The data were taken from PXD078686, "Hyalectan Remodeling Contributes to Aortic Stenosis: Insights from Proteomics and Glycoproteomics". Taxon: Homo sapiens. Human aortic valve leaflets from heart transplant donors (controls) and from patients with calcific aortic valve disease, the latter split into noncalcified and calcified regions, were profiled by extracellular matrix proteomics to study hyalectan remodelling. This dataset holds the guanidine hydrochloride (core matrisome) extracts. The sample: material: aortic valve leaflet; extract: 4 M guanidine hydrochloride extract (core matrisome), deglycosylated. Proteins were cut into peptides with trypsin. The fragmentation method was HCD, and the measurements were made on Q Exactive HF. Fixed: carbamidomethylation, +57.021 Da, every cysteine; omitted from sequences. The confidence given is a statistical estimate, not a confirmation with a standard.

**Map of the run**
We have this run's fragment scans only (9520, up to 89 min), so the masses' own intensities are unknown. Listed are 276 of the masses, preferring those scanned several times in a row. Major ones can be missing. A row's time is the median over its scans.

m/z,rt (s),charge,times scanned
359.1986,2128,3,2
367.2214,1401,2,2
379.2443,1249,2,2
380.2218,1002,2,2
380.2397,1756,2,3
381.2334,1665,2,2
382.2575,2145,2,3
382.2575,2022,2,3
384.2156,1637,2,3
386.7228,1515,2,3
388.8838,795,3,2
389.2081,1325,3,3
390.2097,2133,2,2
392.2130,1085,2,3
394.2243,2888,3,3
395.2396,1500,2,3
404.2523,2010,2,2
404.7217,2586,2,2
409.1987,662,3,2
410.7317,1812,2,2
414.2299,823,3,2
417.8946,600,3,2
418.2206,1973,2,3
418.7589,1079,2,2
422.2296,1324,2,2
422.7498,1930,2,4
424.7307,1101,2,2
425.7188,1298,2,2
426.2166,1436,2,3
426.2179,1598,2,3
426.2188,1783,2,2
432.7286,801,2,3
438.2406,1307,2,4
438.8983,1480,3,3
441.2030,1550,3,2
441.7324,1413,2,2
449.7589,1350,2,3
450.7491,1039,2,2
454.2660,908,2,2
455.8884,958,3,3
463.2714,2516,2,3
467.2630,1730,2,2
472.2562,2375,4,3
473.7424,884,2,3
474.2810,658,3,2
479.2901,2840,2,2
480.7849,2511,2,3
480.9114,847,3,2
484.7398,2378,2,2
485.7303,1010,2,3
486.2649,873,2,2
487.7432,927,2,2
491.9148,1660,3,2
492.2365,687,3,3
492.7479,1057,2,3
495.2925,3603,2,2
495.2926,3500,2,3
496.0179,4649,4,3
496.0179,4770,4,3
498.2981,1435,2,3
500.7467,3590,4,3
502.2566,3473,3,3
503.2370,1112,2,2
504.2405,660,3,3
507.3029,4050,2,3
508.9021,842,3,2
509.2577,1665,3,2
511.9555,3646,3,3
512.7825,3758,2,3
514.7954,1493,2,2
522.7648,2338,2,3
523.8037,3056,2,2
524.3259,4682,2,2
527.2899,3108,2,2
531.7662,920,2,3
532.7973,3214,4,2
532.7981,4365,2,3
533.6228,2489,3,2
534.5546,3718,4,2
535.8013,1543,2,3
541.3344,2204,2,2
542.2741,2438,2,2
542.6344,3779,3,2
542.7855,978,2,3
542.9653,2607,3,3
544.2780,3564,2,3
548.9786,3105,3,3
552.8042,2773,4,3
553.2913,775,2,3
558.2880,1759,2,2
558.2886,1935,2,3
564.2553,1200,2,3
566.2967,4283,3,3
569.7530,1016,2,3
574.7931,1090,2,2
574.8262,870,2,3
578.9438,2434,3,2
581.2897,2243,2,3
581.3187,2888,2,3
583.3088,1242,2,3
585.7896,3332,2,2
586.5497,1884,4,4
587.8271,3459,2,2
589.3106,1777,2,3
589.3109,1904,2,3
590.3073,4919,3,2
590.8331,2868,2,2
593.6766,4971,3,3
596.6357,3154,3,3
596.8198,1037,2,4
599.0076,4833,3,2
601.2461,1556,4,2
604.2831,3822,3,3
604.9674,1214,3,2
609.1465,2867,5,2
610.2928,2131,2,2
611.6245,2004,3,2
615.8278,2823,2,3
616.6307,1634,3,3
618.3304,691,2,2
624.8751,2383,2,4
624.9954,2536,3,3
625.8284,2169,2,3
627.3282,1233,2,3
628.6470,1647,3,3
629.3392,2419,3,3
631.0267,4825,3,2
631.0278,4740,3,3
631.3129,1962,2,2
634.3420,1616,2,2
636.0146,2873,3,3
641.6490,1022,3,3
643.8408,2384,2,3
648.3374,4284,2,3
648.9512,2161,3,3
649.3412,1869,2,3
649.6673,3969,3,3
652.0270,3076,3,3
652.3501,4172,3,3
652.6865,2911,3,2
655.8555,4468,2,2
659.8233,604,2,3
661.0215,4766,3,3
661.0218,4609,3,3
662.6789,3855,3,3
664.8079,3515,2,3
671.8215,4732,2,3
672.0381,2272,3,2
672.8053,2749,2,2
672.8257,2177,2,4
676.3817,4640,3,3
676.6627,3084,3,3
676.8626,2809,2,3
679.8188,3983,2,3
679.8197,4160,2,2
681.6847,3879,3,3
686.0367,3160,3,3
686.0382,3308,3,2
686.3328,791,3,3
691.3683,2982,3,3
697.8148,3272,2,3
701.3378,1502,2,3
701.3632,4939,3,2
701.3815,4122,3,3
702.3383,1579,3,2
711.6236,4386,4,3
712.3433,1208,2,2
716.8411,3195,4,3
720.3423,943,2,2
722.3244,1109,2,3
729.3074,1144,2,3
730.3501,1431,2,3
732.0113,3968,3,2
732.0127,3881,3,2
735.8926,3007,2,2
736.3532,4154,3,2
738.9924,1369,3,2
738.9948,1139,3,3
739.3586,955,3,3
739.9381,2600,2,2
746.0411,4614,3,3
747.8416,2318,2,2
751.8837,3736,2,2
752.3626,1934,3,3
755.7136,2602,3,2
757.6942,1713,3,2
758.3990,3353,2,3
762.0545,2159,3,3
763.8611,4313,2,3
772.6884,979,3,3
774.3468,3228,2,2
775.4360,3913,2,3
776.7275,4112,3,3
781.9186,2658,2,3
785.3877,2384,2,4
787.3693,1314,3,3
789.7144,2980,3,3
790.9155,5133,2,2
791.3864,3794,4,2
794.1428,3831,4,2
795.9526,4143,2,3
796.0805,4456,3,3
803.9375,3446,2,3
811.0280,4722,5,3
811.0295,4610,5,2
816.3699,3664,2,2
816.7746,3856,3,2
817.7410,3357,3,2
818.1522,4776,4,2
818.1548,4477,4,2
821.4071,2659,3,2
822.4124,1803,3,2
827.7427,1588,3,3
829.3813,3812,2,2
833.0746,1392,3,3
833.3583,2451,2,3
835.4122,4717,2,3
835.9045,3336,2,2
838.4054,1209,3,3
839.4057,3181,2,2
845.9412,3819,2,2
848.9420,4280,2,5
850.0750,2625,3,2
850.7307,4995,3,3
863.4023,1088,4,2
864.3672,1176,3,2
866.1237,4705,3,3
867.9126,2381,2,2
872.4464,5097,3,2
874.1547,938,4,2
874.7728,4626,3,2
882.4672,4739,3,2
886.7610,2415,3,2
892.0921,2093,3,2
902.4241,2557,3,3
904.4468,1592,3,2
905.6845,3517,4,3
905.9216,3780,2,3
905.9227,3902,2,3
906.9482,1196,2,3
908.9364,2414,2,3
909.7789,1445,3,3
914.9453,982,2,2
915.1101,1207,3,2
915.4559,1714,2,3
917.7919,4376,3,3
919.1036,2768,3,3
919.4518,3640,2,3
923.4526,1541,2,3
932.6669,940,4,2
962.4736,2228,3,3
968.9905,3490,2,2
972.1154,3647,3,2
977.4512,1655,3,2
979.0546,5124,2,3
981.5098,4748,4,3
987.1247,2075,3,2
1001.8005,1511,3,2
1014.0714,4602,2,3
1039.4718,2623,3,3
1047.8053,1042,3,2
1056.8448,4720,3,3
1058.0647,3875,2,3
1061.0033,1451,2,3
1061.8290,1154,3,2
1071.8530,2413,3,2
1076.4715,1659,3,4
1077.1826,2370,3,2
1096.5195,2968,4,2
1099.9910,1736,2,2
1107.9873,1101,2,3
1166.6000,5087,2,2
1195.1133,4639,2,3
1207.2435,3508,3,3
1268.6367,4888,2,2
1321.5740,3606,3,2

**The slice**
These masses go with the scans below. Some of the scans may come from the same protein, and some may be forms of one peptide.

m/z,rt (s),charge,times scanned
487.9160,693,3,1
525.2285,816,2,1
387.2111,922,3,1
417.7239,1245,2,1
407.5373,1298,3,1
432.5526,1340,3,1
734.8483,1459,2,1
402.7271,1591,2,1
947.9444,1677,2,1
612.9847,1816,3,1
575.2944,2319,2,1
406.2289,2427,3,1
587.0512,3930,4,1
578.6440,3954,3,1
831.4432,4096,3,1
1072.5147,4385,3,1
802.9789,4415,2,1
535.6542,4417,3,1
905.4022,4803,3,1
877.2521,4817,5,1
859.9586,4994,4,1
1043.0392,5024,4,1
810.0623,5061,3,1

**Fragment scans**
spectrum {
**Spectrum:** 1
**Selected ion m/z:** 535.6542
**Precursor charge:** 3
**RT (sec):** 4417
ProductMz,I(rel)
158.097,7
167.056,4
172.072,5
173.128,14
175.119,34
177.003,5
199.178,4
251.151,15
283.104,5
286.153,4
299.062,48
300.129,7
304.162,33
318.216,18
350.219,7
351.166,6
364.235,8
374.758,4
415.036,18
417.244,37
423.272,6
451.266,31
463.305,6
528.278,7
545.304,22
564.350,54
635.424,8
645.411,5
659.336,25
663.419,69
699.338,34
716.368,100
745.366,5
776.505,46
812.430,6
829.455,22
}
Ion assignments: 175.119 -> y1 | 304.162 -> y2 | 417.244 -> y3 | 545.304 -> y4 | 716.368 -> y6 | 829.455 -> y7 | 451.266 -> b4 | 564.350 -> b5 | 663.419 -> b6 | 776.505 -> b7 | 286.153 -> y2-H2O | 528.278 -> y4-NH3 | 699.338 -> y6-NH3 | 812.430 -> y7-NH3 | 645.411 -> b6-H2O | 173.128 -> a2 | 423.272 -> a4 | 635.424 -> a6 | 172.072 -> int GN | 251.151 -> int LH | 300.129 -> int GNQ | 350.219 -> int HLV | 364.235 -> int LLH | 463.305 -> int LHLV
Sequence: SLLHLVLLGNQIER, probability 99%
Source protein: Extracellular matrix protein 2 (ECM2, O94769)

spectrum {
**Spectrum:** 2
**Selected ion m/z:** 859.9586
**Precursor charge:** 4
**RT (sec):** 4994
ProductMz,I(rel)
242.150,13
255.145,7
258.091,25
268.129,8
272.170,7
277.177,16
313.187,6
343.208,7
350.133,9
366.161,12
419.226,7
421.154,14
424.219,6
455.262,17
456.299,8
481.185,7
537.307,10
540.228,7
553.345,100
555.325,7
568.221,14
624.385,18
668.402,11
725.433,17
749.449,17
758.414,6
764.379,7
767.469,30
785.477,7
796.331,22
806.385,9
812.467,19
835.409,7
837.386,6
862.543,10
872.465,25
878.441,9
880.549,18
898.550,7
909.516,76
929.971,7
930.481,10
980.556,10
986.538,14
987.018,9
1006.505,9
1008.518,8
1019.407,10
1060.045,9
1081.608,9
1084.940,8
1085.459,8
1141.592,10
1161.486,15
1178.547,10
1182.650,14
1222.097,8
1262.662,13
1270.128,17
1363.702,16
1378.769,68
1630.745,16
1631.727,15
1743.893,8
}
Ion assignments: 272.170 -> y2 | 343.208 -> y3 | 456.299 -> y4 | 553.345 -> y5 | 277.177 -> y5^2 | 624.385 -> y6 | 725.433 -> y7 | 812.467 -> y8 | 909.516 -> y9 | 455.262 -> y9^2 | 980.556 -> y10 | 1081.608 -> y11 | 1182.650 -> y12 | 1378.769 -> y14 | 758.414 -> y15^2 | 1743.893 -> y17 | 872.465 -> y17^2 | 929.971 -> y18^2 | 986.538 -> y19^2 | 1060.045 -> y20^2 | 1141.592 -> y21^2 | 1270.128 -> y23^2 | 785.477 -> b8 | 898.550 -> b9 | 255.145 -> y2-NH3 | 767.469 -> b8-H2O | 880.549 -> b9-H2O | 258.091 -> int PC | 366.161 -> int PMH | 421.154 -> int PCY | 481.185 -> int DPMH | 568.221 -> int PCYF | 796.331 -> int PCYFID | 930.481 -> y18^2 isotope
Sequence: VLLGTSLTIPCYFIDPMHPVTTAPSTAPLAPR, probability 99%
Source protein: Aggrecan core protein (ACAN, P16112)

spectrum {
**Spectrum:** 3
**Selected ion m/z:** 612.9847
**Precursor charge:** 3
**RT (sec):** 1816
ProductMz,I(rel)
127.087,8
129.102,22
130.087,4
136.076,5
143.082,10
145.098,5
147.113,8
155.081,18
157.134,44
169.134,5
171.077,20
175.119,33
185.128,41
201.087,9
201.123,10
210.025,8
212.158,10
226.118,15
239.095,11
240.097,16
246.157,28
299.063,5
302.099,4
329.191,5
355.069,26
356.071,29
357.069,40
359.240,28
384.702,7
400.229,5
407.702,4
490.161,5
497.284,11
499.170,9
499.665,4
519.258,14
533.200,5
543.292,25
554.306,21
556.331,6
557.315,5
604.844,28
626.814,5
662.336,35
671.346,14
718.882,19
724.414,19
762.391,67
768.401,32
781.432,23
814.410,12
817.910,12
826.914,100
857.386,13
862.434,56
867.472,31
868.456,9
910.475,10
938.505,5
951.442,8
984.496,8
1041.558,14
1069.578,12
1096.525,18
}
Ion assignments: 175.119 -> y1 | 246.157 -> y2 | 543.292 -> y5 | 671.346 -> y7 | 768.401 -> y8 | 384.702 -> y8^2 | 1096.525 -> y11 | 626.814 -> y12^2 | 662.336 -> y13^2 | 718.882 -> y14^2 | 762.391 -> y15^2 | 826.914 -> y16^2 | 862.434 -> y17^2 | 185.128 -> b2 | 817.910 -> y16-H2O^2 | 157.134 -> a2 | 127.087 -> int PG-CO | 155.081 -> int PG | 201.087 -> int AE | 201.123 -> int SL | 226.118 -> int APG
Sequence: LAESLARPCAPGAPAEAR, probability 99%
Source protein: Pentraxin-related protein PTX3 (PTX3, P26022)

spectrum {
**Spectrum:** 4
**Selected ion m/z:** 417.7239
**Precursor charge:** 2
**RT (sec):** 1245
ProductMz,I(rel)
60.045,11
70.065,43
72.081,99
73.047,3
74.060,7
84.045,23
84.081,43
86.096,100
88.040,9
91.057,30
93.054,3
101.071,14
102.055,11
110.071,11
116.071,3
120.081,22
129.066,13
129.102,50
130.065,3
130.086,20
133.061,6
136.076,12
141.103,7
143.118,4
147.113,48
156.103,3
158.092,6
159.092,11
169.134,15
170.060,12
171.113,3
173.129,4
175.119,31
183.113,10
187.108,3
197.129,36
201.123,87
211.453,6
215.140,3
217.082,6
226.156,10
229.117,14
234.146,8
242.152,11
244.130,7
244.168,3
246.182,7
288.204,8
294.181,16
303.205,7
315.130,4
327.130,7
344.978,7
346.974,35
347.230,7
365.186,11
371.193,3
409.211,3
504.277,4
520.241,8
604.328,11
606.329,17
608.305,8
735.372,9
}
Ion assignments: 147.113 -> y1 | 234.146 -> y2 | 365.186 -> y3 | 606.329 -> y5 | 735.372 -> y6 | 229.117 -> b2 | 129.102 -> y1-H2O | 130.086 -> y1-NH3 | 201.123 -> a2 | 409.211 -> precursor-NH3^2 | 371.193 -> int ELQ | 60.045 -> Imm-S | 72.081 -> Imm-V | 84.045 -> Imm-E-H2O | 84.081 -> Imm-K-NH3 | 86.096 -> Imm-L/I | 101.071 -> Imm-Q | 102.055 -> Imm-E
Sequence: VELQMSK, probability 98%
Source protein: Plexin domain-containing protein 2 (PLXDC2, Q6UX71)

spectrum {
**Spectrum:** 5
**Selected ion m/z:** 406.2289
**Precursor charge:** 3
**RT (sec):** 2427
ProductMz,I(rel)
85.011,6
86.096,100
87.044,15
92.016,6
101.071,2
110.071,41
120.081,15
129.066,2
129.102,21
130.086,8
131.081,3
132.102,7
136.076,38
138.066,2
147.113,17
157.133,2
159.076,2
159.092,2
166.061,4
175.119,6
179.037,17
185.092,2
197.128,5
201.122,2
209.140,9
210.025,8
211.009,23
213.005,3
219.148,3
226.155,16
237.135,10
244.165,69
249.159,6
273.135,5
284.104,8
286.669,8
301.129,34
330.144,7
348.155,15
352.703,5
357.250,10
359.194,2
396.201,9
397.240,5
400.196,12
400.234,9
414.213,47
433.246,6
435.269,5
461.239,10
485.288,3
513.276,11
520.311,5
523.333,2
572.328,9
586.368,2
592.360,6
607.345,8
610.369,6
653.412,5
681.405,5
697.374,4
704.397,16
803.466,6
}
Ion assignments: 147.113 -> y1 | 244.165 -> y2 | 357.250 -> y3 | 520.311 -> y4 | 607.345 -> y5 | 704.397 -> y6 | 352.703 -> y6^2 | 803.466 -> y7 | 414.213 -> b3 | 129.102 -> y1-H2O | 130.086 -> y1-NH3 | 226.155 -> y2-H2O | 396.201 -> b3-H2O | 249.159 -> a2 | 185.092 -> int PS | 197.128 -> int VP | 209.140 -> int HV-CO | 237.135 -> int HV | 273.135 -> int YH-CO | 301.129 -> int YH | 330.144 -> int PSY-H2O | 348.155 -> int PSY | 400.196 -> int YHV | 461.239 -> int PSYL | 86.096 -> Imm-L/I | 110.071 -> Imm-H | 136.076 -> Imm-Y
Sequence: LYHVPSYLPK, probability 99%
Source protein: Extracellular matrix protein 2 (ECM2, O94769)

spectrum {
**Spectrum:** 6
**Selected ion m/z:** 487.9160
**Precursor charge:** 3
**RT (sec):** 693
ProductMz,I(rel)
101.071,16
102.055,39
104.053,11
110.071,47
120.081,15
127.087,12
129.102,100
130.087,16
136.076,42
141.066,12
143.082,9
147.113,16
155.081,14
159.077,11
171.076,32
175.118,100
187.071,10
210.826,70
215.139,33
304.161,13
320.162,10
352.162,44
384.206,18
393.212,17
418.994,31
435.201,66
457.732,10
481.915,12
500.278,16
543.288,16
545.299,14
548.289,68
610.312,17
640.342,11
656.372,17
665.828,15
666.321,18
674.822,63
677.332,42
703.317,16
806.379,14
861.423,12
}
Ion assignments: 175.118 -> y1 | 304.161 -> y2 | 435.201 -> y3 | 548.289 -> y4 | 677.332 -> y5 | 806.379 -> y6 | 610.312 -> y9^2 | 674.822 -> y10^2 | 656.372 -> b5 | 393.212 -> b6^2 | 457.732 -> b7^2 | 665.828 -> y10-H2O^2 | 666.321 -> y10-NH3^2 | 384.206 -> b6-H2O^2 | 215.139 -> a2 | 481.915 -> precursor-H2O^3 | 543.288 -> int EREK | 102.055 -> Imm-E | 104.053 -> Imm-M
Sequence: IEREKEELMER, probability 99%
Source protein: Moesin (MSN, P26038) (or a close relative)

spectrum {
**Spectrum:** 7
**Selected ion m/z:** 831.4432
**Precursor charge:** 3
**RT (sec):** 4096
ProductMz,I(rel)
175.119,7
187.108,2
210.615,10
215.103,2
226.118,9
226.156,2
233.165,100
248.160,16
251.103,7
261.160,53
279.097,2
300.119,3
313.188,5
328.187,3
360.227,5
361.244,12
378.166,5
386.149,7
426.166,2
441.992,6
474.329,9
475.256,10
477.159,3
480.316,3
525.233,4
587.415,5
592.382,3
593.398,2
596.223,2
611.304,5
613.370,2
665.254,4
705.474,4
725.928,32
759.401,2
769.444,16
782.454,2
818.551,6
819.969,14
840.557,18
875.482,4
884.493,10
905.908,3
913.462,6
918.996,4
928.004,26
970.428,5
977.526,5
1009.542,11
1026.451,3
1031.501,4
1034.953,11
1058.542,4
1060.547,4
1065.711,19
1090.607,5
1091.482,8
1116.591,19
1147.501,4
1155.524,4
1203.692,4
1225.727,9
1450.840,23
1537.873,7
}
Ion assignments: 248.160 -> y2 | 361.244 -> y3 | 474.329 -> y4 | 587.415 -> y5 | 840.557 -> y8 | 1065.711 -> y10 | 1225.727 -> y11 | 613.370 -> y11^2 | 1450.840 -> y13 | 725.928 -> y13^2 | 1537.873 -> y14 | 769.444 -> y14^2 | 819.969 -> y15^2 | 884.493 -> y16^2 | 928.004 -> y17^2 | 1009.542 -> y18^2 | 1116.591 -> y20^2 | 261.160 -> b2 | 360.227 -> b3 | 475.256 -> b4 | 875.482 -> y16-H2O^2 | 918.996 -> y17-H2O^2 | 1058.542 -> y19-NH3^2 | 233.165 -> a2 | 187.108 -> int VD-CO | 215.103 -> int VD | 226.118 -> int PQ | 226.156 -> int PK | 251.103 -> int YS | 279.097 -> int DY | 328.187 -> int IVD | 378.166 -> int VDY | 386.149 -> int PQC | 480.316 -> int PGVIL | 592.382 -> int PKPGVI
Sequence: FIVDYSETSPQCPKPGVILLTK, probability 99%
Source protein: C-C motif chemokine 18 (CCL18, P55774)

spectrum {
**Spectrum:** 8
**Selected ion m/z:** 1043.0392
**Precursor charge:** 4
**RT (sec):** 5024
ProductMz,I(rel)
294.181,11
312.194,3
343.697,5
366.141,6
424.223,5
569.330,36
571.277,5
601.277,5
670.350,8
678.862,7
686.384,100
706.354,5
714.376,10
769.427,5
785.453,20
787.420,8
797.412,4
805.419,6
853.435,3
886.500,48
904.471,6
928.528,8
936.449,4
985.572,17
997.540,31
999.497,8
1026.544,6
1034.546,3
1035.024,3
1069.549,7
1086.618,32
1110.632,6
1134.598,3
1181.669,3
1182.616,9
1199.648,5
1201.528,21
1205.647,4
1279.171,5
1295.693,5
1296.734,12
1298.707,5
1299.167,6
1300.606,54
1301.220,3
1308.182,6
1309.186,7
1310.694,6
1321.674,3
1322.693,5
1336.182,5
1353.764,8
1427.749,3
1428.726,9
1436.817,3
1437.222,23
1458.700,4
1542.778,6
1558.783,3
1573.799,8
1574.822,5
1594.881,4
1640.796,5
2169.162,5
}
Ion assignments: 686.384 -> y6 | 343.697 -> y6^2 | 785.453 -> y7 | 886.500 -> y8 | 985.572 -> y9 | 1086.618 -> y10 | 797.412 -> b8 | 1201.528 -> b12 | 601.277 -> b12^2 | 1300.606 -> b13 | 1640.796 -> b17 | 1035.024 -> b21^2 | 1336.182 -> b26^2 | 1437.222 -> b28^2 | 769.427 -> a8 | 294.181 -> int PIT-H2O | 312.194 -> int PIT | 571.277 -> int PSGVTE
Sequence: VTTVASHTSDSDVPSGVTEVVVKLFDSDPITVTVPVEVSR, probability 90%
Source protein: Clusterin (CLU, P10909)
Further peaks fit a co-eluting peptide: AVLTIDEKGTEAAGAMFLEAIPMSIPPEVK/3 at m/z 1043.55, with 569.330 -> y5 | 997.540 -> y9 | 1110.632 -> y10 | 1181.669 -> y11 | 1427.749 -> b15 | 1558.783 -> b16

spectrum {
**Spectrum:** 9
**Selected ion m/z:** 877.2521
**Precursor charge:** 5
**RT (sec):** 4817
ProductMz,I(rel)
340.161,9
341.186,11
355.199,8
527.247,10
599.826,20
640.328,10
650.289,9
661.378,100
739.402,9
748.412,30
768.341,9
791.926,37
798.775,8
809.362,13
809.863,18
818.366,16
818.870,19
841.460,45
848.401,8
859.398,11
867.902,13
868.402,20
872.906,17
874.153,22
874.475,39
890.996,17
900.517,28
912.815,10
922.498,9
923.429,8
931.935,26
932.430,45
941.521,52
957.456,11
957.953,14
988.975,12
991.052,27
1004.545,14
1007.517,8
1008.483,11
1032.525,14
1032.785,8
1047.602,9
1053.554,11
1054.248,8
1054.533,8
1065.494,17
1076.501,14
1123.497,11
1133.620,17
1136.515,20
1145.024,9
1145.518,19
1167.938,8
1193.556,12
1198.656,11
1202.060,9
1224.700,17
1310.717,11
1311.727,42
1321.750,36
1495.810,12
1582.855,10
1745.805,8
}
Ion assignments: 1495.810 -> y13 | 748.412 -> y13^2 | 1582.855 -> y14 | 791.926 -> y14^2 | 841.460 -> y15^2 | 890.996 -> y16^2 | 941.521 -> y17^2 | 991.052 -> y18^2 | 1047.602 -> y19^2 | 1133.620 -> y21^2 | 798.775 -> y22^3 | 1310.717 -> y24^2 | 874.153 -> y24^3 | 1004.545 -> y27^3 | 1053.554 -> y28^3 | 1145.024 -> b20^2 | 341.186 -> y3-NH3 | 739.402 -> y13-H2O^2 | 340.161 -> b3-H2O | 1076.501 -> b10-NH3 | 1745.805 -> b15-NH3 | 872.906 -> b15-H2O^2 | 1136.515 -> b20-NH3^2 | 355.199 -> int PEK | 527.247 -> int PEKGD | 640.328 -> int PEKGDI | 1145.518 -> b20^2 isotope
Sequence: QQTPDKPSPNMFYIDPEKGDIVTVVSPALLDRETLENPK, probability 90%
Source protein: Cadherin-13 (CDH13, P55290)

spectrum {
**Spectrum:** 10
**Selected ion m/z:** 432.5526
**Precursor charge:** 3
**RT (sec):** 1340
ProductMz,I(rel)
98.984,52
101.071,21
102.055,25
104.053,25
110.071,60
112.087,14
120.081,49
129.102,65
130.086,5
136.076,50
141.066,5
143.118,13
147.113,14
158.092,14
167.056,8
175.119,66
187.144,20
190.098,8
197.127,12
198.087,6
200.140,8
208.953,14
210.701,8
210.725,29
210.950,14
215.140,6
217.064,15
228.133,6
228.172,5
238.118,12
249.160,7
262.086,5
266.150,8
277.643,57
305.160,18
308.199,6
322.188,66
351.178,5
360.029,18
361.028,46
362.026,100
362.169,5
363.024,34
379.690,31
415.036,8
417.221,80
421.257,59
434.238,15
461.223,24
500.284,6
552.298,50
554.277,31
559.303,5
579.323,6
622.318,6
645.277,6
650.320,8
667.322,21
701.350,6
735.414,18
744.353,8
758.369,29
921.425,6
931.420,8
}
Ion assignments: 175.119 -> y1 | 322.188 -> y2 | 421.257 -> y3 | 552.298 -> y4 | 667.322 -> y5 | 228.172 -> b2 | 500.284 -> b5 | 744.353 -> b7 | 158.092 -> y1-NH3 | 305.160 -> y2-NH3 | 102.055 -> Imm-E | 104.053 -> Imm-M | 112.087 -> Imm-R-NH3 | 120.081 -> Imm-F
Sequence: VKGTNEDMVFR, probability 99%
Source protein: EGF-like repeat and discoidin I-like domain-containing protein 3 (EDIL3, O43854)
Further peaks fit a co-eluting peptide: M(ox)NLYGFHGGQR/3 at m/z 432.54, with 262.086 -> b2 | 417.221 -> y4 | 554.277 -> y5 | 701.350 -> y6 | 758.369 -> y7

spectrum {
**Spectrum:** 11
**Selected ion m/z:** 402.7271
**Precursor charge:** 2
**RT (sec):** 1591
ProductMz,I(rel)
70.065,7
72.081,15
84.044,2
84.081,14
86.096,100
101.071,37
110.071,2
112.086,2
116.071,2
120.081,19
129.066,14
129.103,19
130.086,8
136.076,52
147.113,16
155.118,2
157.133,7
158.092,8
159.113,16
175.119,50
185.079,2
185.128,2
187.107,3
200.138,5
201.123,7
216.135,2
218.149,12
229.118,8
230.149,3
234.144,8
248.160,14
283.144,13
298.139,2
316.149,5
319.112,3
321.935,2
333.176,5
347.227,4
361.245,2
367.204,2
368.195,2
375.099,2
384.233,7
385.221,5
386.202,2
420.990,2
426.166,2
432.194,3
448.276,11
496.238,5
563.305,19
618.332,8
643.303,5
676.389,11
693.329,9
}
Ion assignments: 147.113 -> y1 | 248.160 -> y2 | 361.245 -> y3 | 448.276 -> y4 | 563.305 -> y5 | 676.389 -> y6 | 129.066 -> b2 | 129.103 -> y1-H2O | 130.086 -> y1-NH3 | 230.149 -> y2-H2O | 101.071 -> a2 | 298.139 -> int LDS-H2O | 316.149 -> int LDS | 84.081 -> Imm-K-NH3 | 86.096 -> Imm-L/I
Sequence: GALDSITK, probability 99%
Source protein: Laminin subunit beta-1 (LAMB1, P07942)

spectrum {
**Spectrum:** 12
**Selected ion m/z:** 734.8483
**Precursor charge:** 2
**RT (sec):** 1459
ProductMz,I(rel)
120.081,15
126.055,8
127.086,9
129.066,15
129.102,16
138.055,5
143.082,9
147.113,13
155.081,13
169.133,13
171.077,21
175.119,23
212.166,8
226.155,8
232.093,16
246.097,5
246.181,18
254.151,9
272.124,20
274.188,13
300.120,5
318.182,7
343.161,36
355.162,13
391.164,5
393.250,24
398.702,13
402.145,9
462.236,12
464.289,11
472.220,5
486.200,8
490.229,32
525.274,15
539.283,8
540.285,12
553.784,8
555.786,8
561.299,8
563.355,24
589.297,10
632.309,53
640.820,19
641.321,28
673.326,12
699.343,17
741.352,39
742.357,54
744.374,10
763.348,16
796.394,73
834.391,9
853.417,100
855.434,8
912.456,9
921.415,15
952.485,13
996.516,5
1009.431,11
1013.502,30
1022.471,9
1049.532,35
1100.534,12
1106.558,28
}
Ion assignments: 175.119 -> y1 | 699.343 -> y7 | 796.394 -> y8 | 398.702 -> y8^2 | 853.417 -> y9 | 952.485 -> y10 | 1049.532 -> y11 | 525.274 -> y11^2 | 1106.558 -> y12 | 553.784 -> y12^2 | 232.093 -> b3 | 402.145 -> b5-H2O | 254.151 -> int GPV | 355.162 -> int PAGE
Sequence: SGSMGPVGPP(ox)GPAGER, probability 85%; else SGSMGPVGPPGP(ox)AGER, probability 5%
Source protein: Collagen alpha-1(XVI) chain (COL16A1, Q07092)

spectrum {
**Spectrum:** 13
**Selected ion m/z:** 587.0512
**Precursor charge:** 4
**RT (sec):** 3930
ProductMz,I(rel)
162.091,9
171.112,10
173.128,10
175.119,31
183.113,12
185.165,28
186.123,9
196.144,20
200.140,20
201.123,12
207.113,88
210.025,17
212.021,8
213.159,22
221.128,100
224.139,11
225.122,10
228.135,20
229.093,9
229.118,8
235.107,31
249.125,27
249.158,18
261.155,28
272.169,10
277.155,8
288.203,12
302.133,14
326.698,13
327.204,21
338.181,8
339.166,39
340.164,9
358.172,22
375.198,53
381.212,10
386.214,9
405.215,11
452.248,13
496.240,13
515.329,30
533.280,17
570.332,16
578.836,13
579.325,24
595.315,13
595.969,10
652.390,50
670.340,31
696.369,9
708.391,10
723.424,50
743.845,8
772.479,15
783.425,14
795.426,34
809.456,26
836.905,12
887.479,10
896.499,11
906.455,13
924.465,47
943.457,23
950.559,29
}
Ion assignments: 175.119 -> y1 | 272.169 -> y2 | 386.214 -> y3 | 533.280 -> y4 | 670.340 -> y5 | 783.425 -> y6 | 943.457 -> y7 | 743.845 -> y12^2 | 235.107 -> b2 | 207.113 -> a2 | 327.204 -> int VLN
Sequence: SFVLNLGKDSNNLCLHFNPR, probability 90%
Source protein: Galectin-1 (LGALS1, P09382)

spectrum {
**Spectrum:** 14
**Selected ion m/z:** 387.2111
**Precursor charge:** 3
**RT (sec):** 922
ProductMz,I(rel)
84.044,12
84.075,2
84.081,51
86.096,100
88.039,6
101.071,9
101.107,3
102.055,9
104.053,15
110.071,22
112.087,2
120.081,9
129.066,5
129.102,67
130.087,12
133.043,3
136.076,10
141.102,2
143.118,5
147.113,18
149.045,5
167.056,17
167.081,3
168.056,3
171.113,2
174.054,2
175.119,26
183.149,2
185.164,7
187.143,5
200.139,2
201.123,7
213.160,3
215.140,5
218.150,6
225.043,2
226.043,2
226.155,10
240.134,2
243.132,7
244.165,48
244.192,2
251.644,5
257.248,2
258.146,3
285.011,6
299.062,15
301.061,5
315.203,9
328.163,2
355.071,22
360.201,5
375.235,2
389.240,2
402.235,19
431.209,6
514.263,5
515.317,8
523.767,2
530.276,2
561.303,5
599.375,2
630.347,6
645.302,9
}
Ion assignments: 147.113 -> y1 | 244.165 -> y2 | 315.203 -> y3 | 402.235 -> y4 | 515.317 -> y5 | 630.347 -> y6 | 431.209 -> b4 | 530.276 -> b5 | 645.302 -> b6 | 129.102 -> y1-H2O | 130.087 -> y1-NH3 | 226.155 -> y2-H2O | 84.081 -> Imm-K-NH3 | 86.096 -> Imm-L/I | 88.039 -> Imm-D | 101.107 -> Imm-K | 104.053 -> Imm-M
Sequence: MKGNVDISAPK, probability 99%
Source protein: Neuroblast differentiation-associated protein AHNAK (AHNAK, Q09666)

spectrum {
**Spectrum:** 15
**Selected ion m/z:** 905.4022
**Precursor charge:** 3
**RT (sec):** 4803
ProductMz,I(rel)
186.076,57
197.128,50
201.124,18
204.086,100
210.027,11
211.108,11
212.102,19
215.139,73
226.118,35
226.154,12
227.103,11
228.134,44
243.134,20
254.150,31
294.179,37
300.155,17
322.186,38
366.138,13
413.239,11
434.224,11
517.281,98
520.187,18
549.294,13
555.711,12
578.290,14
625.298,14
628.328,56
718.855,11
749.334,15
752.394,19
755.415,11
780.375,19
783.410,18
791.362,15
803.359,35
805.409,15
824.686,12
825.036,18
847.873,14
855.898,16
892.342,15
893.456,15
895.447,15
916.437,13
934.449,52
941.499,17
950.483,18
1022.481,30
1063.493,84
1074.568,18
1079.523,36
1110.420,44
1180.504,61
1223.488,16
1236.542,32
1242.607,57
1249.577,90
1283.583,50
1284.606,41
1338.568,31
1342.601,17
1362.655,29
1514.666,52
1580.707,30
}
Ion assignments: 517.281 -> y4 | 805.409 -> y6 | 934.449 -> y7 | 1063.493 -> y8 | 1249.577 -> y9 | 625.298 -> y9^2 | 1362.655 -> y10 | 243.134 -> b2 | 916.437 -> y7-H2O | 847.873 -> y13-NH3^2 | 215.139 -> a2 | 254.150 -> int PGV
Sequence: ELPGVCN(deam)ETMM(ox)ALWEECKPCLK selected as M+2, probability 50%; else ELP(ox)GVCNETMMALWEECKPCLK selected as M+3, probability 25%; else ELPGVCNETMM(ox)ALWEECKPCLK selected as M+3, probability 10%
Source protein: Clusterin (CLU, P10909)

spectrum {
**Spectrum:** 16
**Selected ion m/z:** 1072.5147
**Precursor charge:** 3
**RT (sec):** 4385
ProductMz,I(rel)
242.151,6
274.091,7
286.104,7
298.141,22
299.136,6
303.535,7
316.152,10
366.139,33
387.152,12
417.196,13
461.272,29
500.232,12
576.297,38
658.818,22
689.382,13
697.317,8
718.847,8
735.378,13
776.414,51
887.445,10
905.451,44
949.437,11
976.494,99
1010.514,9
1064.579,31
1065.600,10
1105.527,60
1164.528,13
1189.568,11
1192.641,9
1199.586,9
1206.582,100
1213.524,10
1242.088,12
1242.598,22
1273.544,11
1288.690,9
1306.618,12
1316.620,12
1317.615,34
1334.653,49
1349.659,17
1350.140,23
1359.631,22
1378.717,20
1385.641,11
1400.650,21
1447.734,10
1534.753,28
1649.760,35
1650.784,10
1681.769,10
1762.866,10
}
Ion assignments: 461.272 -> y4 | 576.297 -> y5 | 689.382 -> y6 | 776.414 -> y7 | 905.451 -> y8 | 976.494 -> y9 | 1105.527 -> y10 | 1206.582 -> y11 | 1334.653 -> y12 | 1447.734 -> y13 | 1534.753 -> y14 | 1649.760 -> y15 | 1762.866 -> y16 | 1010.514 -> y18^2 | 316.152 -> b3 | 417.196 -> b4 | 887.445 -> y8-H2O | 1189.568 -> y11-NH3 | 1316.620 -> y12-H2O | 1317.615 -> y12-NH3 | 658.818 -> y12-H2O^2 | 298.141 -> b3-H2O | 500.232 -> b5-H2O | 242.151 -> int LQ
Sequence: LSDTTSQSNSTAKELDSLQTEAESLDNTVK selected as M+3, probability 65%; else LSDTTSQSN(deam)STAKELDSLQTEAESLDNTVK selected as M+2, probability 25%; else LSDTTSQ(deam)SNSTAKELDSLQTEAESLDNTVK selected as M+2, probability 5%
Source protein: Laminin subunit beta-1 (LAMB1, P07942)

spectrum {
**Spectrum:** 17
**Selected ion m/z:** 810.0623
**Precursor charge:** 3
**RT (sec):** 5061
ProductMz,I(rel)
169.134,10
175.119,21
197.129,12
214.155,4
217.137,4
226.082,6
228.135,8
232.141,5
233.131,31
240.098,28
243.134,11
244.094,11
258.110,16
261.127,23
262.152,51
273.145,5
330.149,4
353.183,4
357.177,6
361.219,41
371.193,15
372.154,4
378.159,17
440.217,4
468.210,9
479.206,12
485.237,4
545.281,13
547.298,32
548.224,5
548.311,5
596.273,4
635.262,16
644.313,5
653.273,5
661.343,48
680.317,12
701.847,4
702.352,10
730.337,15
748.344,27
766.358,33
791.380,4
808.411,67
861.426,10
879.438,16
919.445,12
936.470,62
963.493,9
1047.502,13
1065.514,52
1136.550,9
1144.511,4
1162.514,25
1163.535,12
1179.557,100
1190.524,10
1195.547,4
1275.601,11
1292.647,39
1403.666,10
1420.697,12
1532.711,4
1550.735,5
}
Ion assignments: 175.119 -> y1 | 262.152 -> y2 | 361.219 -> y3 | 547.298 -> y4 | 661.343 -> y5 | 808.411 -> y6 | 936.470 -> y7 | 1065.514 -> y8 | 1179.557 -> y9 | 1292.647 -> y10 | 1420.697 -> y11 | 261.127 -> b2 | 644.313 -> y5-NH3 | 791.380 -> y6-NH3 | 919.445 -> y7-NH3 | 1047.502 -> y8-H2O | 1403.666 -> y11-NH3 | 701.847 -> y11-H2O^2 | 1532.711 -> y12-NH3 | 197.129 -> b2-CH4SO | 233.131 -> a2 | 226.082 -> int NE-H2O | 228.135 -> int LN | 240.098 -> int EQ-H2O | 243.134 -> int LE | 244.094 -> int NE | 258.110 -> int EQ | 353.183 -> int LEQ-H2O | 357.177 -> int LNE | 371.193 -> int LEQ | 372.154 -> int NEQ | 485.237 -> int EQLN | 702.352 -> y11-H2O^2 isotope
Sequence: M(ox)LN(deam)TSSLLEQLNEQFNWVSR selected as M+2, probability 70%; else M(ox)LNTSSLLEQ(deam)LNEQFNWVSR selected as M+2, probability 10%; else M(ox)LNTSSLLEQLNEQFNWVSR selected as M+3, probability 10%
Source protein: Clusterin (CLU, P10909)

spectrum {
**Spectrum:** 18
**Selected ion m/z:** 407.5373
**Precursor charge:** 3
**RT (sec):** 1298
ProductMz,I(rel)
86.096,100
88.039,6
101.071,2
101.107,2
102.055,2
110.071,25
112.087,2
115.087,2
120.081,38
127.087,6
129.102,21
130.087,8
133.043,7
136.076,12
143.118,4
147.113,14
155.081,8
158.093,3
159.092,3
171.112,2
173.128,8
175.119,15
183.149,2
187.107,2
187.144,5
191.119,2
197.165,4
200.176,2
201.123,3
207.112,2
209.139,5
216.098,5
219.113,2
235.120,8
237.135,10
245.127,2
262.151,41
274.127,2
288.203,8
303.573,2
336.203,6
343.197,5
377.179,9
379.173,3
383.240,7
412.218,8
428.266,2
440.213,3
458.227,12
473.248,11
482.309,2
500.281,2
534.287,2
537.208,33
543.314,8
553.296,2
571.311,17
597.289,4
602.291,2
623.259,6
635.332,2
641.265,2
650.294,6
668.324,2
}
Ion assignments: 175.119 -> y1 | 262.151 -> y2 | 377.179 -> y3 | 537.208 -> y4 | 650.294 -> y5 | 343.197 -> b3 | 458.227 -> b4 | 571.311 -> b5 | 158.093 -> y1-NH3 | 245.127 -> y2-NH3 | 440.213 -> b4-H2O | 553.296 -> b5-H2O | 101.107 -> a1 | 200.176 -> a2 | 543.314 -> a5 | 86.096 -> Imm-L/I | 88.039 -> Imm-D | 112.087 -> Imm-R-NH3 | 133.043 -> Imm-C(cam)
Sequence: KVDDIICDSR, probability 99%
Source protein: Laminin subunit beta-1 (LAMB1, P07942)
Further peaks fit a co-eluting peptide: HPGSFDVVHVK/3 at m/z 407.88, with 147.113 -> y1 | 235.120 -> b2 | 379.173 -> b4 | 383.240 -> y3 | 482.309 -> y4 | 641.265 -> b6

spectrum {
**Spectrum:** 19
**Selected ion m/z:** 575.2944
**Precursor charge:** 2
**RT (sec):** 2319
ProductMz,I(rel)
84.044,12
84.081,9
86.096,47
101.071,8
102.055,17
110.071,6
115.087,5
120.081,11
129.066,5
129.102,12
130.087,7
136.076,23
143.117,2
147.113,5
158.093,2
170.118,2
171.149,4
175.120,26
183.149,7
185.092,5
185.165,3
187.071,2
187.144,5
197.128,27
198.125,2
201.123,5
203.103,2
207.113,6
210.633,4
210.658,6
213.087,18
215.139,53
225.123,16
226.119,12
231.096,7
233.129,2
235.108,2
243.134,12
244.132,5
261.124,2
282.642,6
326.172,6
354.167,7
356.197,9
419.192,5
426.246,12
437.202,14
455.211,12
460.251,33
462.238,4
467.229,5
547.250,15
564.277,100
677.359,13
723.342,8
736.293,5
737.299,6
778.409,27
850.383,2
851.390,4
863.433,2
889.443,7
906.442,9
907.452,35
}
Ion assignments: 175.120 -> y1 | 467.229 -> y3 | 564.277 -> y4 | 282.642 -> y4^2 | 677.359 -> y5 | 778.409 -> y6 | 907.452 -> y7 | 243.134 -> b2 | 158.093 -> y1-NH3 | 547.250 -> y4-NH3 | 889.443 -> y7-H2O | 225.123 -> b2-H2O | 354.167 -> b3-H2O | 455.211 -> b4-H2O | 102.055 -> a1 | 215.139 -> a2 | 203.103 -> int ET-CO | 213.087 -> int ET-H2O | 231.096 -> int ET | 233.129 -> int PY-CO | 261.124 -> int PY | 84.044 -> Imm-E-H2O | 86.096 -> Imm-L/I | 136.076 -> Imm-Y
Sequence: EIETIPYER, probability 99%
Source protein: Collagen alpha-6(VI) chain (COL6A6, A6NMZ7)

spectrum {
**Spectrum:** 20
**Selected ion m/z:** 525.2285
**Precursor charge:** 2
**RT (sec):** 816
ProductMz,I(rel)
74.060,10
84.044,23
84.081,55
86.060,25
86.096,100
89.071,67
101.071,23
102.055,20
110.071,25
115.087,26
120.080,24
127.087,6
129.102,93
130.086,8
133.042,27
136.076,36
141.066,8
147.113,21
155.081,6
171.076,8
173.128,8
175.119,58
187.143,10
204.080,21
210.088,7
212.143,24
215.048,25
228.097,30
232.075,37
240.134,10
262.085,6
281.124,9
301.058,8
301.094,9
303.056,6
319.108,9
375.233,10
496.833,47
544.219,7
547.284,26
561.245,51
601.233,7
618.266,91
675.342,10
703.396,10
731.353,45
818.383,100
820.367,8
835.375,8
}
Ion assignments: 175.119 -> y1 | 561.245 -> y4 | 281.124 -> y4^2 | 618.266 -> y5 | 731.353 -> y6 | 818.383 -> y7 | 232.075 -> b2 | 319.108 -> b3 | 544.219 -> y4-NH3 | 301.094 -> b3-H2O | 204.080 -> a2 | 127.087 -> int GP-CO | 155.081 -> int GP | 84.044 -> Imm-E-H2O | 86.096 -> Imm-L/I | 102.055 -> Imm-E | 133.042 -> Imm-C(cam)
Sequence: ACSLGPCER, probability 99%
Source protein: ADAMTS-like protein 4 (ADAMTSL4, Q6UY14)

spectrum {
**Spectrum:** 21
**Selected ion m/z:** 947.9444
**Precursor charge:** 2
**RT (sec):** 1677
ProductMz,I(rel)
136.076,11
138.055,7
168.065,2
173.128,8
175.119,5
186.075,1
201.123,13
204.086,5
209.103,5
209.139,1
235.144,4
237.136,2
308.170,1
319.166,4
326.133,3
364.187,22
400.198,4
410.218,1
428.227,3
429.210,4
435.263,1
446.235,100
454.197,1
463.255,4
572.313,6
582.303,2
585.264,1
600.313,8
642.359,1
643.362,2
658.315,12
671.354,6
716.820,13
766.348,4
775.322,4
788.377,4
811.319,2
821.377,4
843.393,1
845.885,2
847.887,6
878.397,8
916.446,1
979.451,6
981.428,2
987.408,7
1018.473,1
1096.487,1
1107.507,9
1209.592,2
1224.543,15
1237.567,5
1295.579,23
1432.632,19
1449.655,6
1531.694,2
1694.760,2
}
Ion assignments: 175.119 -> y1 | 446.235 -> y4 | 658.315 -> y6 | 821.377 -> y7 | 878.397 -> y8 | 979.451 -> y9 | 1107.507 -> y10 | 201.123 -> b2 | 364.187 -> b3 | 463.255 -> b4 | 600.313 -> b5 | 671.354 -> b6 | 428.227 -> y4-H2O | 429.210 -> y4-NH3 | 582.303 -> b5-H2O | 173.128 -> a2 | 435.263 -> a4 | 209.103 -> int HA | 209.139 -> int VH-CO | 237.136 -> int VH | 308.170 -> int VHA | 400.198 -> int YVH | 136.076 -> Imm-Y
Sequence: TVYVHAN(deam)QTGYPDPSSR selected as M+2, probability 85%
Source protein: Aggrecan core protein (ACAN, P16112)

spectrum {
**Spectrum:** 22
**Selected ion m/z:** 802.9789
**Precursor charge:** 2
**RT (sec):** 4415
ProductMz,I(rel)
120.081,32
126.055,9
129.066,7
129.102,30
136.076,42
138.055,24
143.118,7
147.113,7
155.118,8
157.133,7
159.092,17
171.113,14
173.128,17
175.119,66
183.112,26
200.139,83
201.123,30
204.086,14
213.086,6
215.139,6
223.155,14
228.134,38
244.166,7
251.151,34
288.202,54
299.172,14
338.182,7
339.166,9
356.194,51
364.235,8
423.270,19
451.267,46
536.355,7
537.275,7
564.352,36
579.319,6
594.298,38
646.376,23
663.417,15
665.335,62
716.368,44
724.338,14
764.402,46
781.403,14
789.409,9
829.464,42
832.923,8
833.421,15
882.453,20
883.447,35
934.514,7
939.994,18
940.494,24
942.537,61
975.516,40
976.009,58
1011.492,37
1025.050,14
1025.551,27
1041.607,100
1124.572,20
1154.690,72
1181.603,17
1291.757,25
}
Same neutral mass as scan 1, in a different charge state and at about the same time. Recurring here: that scan's b4, b5, b6, y1, y6 and y7.
Ion assignments: 175.119 -> y1 | 716.368 -> y6 | 829.464 -> y7 | 942.537 -> y8 | 1041.607 -> y9 | 1154.690 -> y10 | 1291.757 -> y11 | 646.376 -> y11^2 | 201.123 -> b2 | 451.267 -> b4 | 564.352 -> b5 | 663.417 -> b6 | 183.112 -> b2-H2O | 173.128 -> a2 | 423.270 -> a4 | 536.355 -> a5 | 356.194 -> int NQI | 364.235 -> int LLH
Sequence: SLLHLVLLGNQIER, probability 99%
Source protein: Extracellular matrix protein 2 (ECM2, O94769)

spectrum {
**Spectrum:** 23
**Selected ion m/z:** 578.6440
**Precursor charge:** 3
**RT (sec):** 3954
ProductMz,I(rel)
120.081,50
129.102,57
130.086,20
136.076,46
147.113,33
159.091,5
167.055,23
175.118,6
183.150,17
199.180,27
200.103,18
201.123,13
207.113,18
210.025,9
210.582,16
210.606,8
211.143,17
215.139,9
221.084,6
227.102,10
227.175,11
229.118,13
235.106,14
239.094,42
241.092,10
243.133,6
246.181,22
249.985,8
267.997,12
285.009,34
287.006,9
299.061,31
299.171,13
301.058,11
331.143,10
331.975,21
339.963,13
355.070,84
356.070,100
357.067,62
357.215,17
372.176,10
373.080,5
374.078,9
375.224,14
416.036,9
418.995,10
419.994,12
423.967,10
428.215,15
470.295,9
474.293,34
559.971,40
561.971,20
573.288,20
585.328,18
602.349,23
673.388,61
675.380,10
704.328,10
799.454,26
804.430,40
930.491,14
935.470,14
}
Ion assignments: 147.113 -> y1 | 246.181 -> y2 | 375.224 -> y3 | 474.293 -> y4 | 602.349 -> y5 | 673.388 -> y6 | 804.430 -> y7 | 935.470 -> y8 | 227.175 -> b2 | 470.295 -> b4 | 799.454 -> b7 | 930.491 -> b8 | 129.102 -> y1-H2O | 130.086 -> y1-NH3 | 357.215 -> y3-H2O | 585.328 -> y5-NH3 | 199.180 -> a2 | 299.171 -> int AQV | 331.143 -> int MAQ | 428.215 -> int AQVE
Sequence: LIKDVTEMMAQVEVK, probability 99%
Source protein: Laminin subunit beta-1 (LAMB1, P07942)

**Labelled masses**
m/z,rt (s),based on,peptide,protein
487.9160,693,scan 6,IEREKEELMER,MSN (or a close relative)
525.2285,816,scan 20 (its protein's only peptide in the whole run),ACSLGPCER,ADAMTSL4 (rests on one peptide)
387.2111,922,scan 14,MKGNVDISAPK,AHNAK
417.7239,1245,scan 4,VELQMSK,PLXDC2
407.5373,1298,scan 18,KVDDIICDSR,LAMB1
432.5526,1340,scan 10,VKGTNEDMVFR,EDIL3
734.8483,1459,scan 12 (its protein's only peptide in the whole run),SGSMGPVGPP(ox)GPAGER (site uncertain),COL16A1 (rests on one peptide)
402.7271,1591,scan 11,GALDSITK,LAMB1
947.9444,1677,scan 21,TVYVHAN(deam)QTGYPDPSSR selected as M+2,ACAN
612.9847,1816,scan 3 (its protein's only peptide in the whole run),LAESLARPCAPGAPAEAR,PTX3 (rests on one peptide)
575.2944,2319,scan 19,EIETIPYER,COL6A6
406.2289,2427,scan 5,LYHVPSYLPK,ECM2
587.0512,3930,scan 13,SFVLNLGKDSNNLCLHFNPR,LGALS1
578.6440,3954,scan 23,LIKDVTEMMAQVEVK,LAMB1
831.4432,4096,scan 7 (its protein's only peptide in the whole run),FIVDYSETSPQCPKPGVILLTK,CCL18 (rests on one peptide)
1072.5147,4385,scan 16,LSDTTSQSNSTAKELDSLQTEAESLDNTVK selected as M+3 (uncertain),LAMB1
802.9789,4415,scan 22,SLLHLVLLGNQIER,ECM2
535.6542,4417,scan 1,SLLHLVLLGNQIER,ECM2
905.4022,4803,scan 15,ELPGVCN(deam)ETMM(ox)ALWEECKPCLK selected as M+2 (modification uncertain),CLU
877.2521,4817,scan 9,QQTPDKPSPNMFYIDPEKGDIVTVVSPALLDRETLENPK,CDH13
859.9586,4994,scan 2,VLLGTSLTIPCYFIDPMHPVTTAPSTAPLAPR,ACAN
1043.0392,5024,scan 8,VTTVASHTSDSDVPSGVTEVVVKLFDSDPITVTVPVEVSR,CLU
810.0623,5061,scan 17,M(ox)LN(deam)TSSLLEQLNEQFNWVSR selected as M+2 (uncertain),CLU

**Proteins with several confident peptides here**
- Scans 1, 5 and 22: 2 peptides of Extracellular matrix protein 2 (ECM2, O94769). These scans cover residues 547-570 of its 699 residues.
- Scans 2 and 21: 2 peptides of Aggrecan core protein (ACAN, P16112). These scans cover residues 41-72 and 327-343 of its 2530 residues.
- Scans 8, 15 and 17: 3 peptides of Clusterin (CLU, P10909). These scans cover residues 97-118, 352-371 and 386-425 of its 449 residues.
- Scans 11, 16, 18 and 23: 4 peptides of Laminin subunit beta-1 (LAMB1, P07942). These scans cover residues 184-193, 1256-1300 and 1316-1323 of its 1786 residues.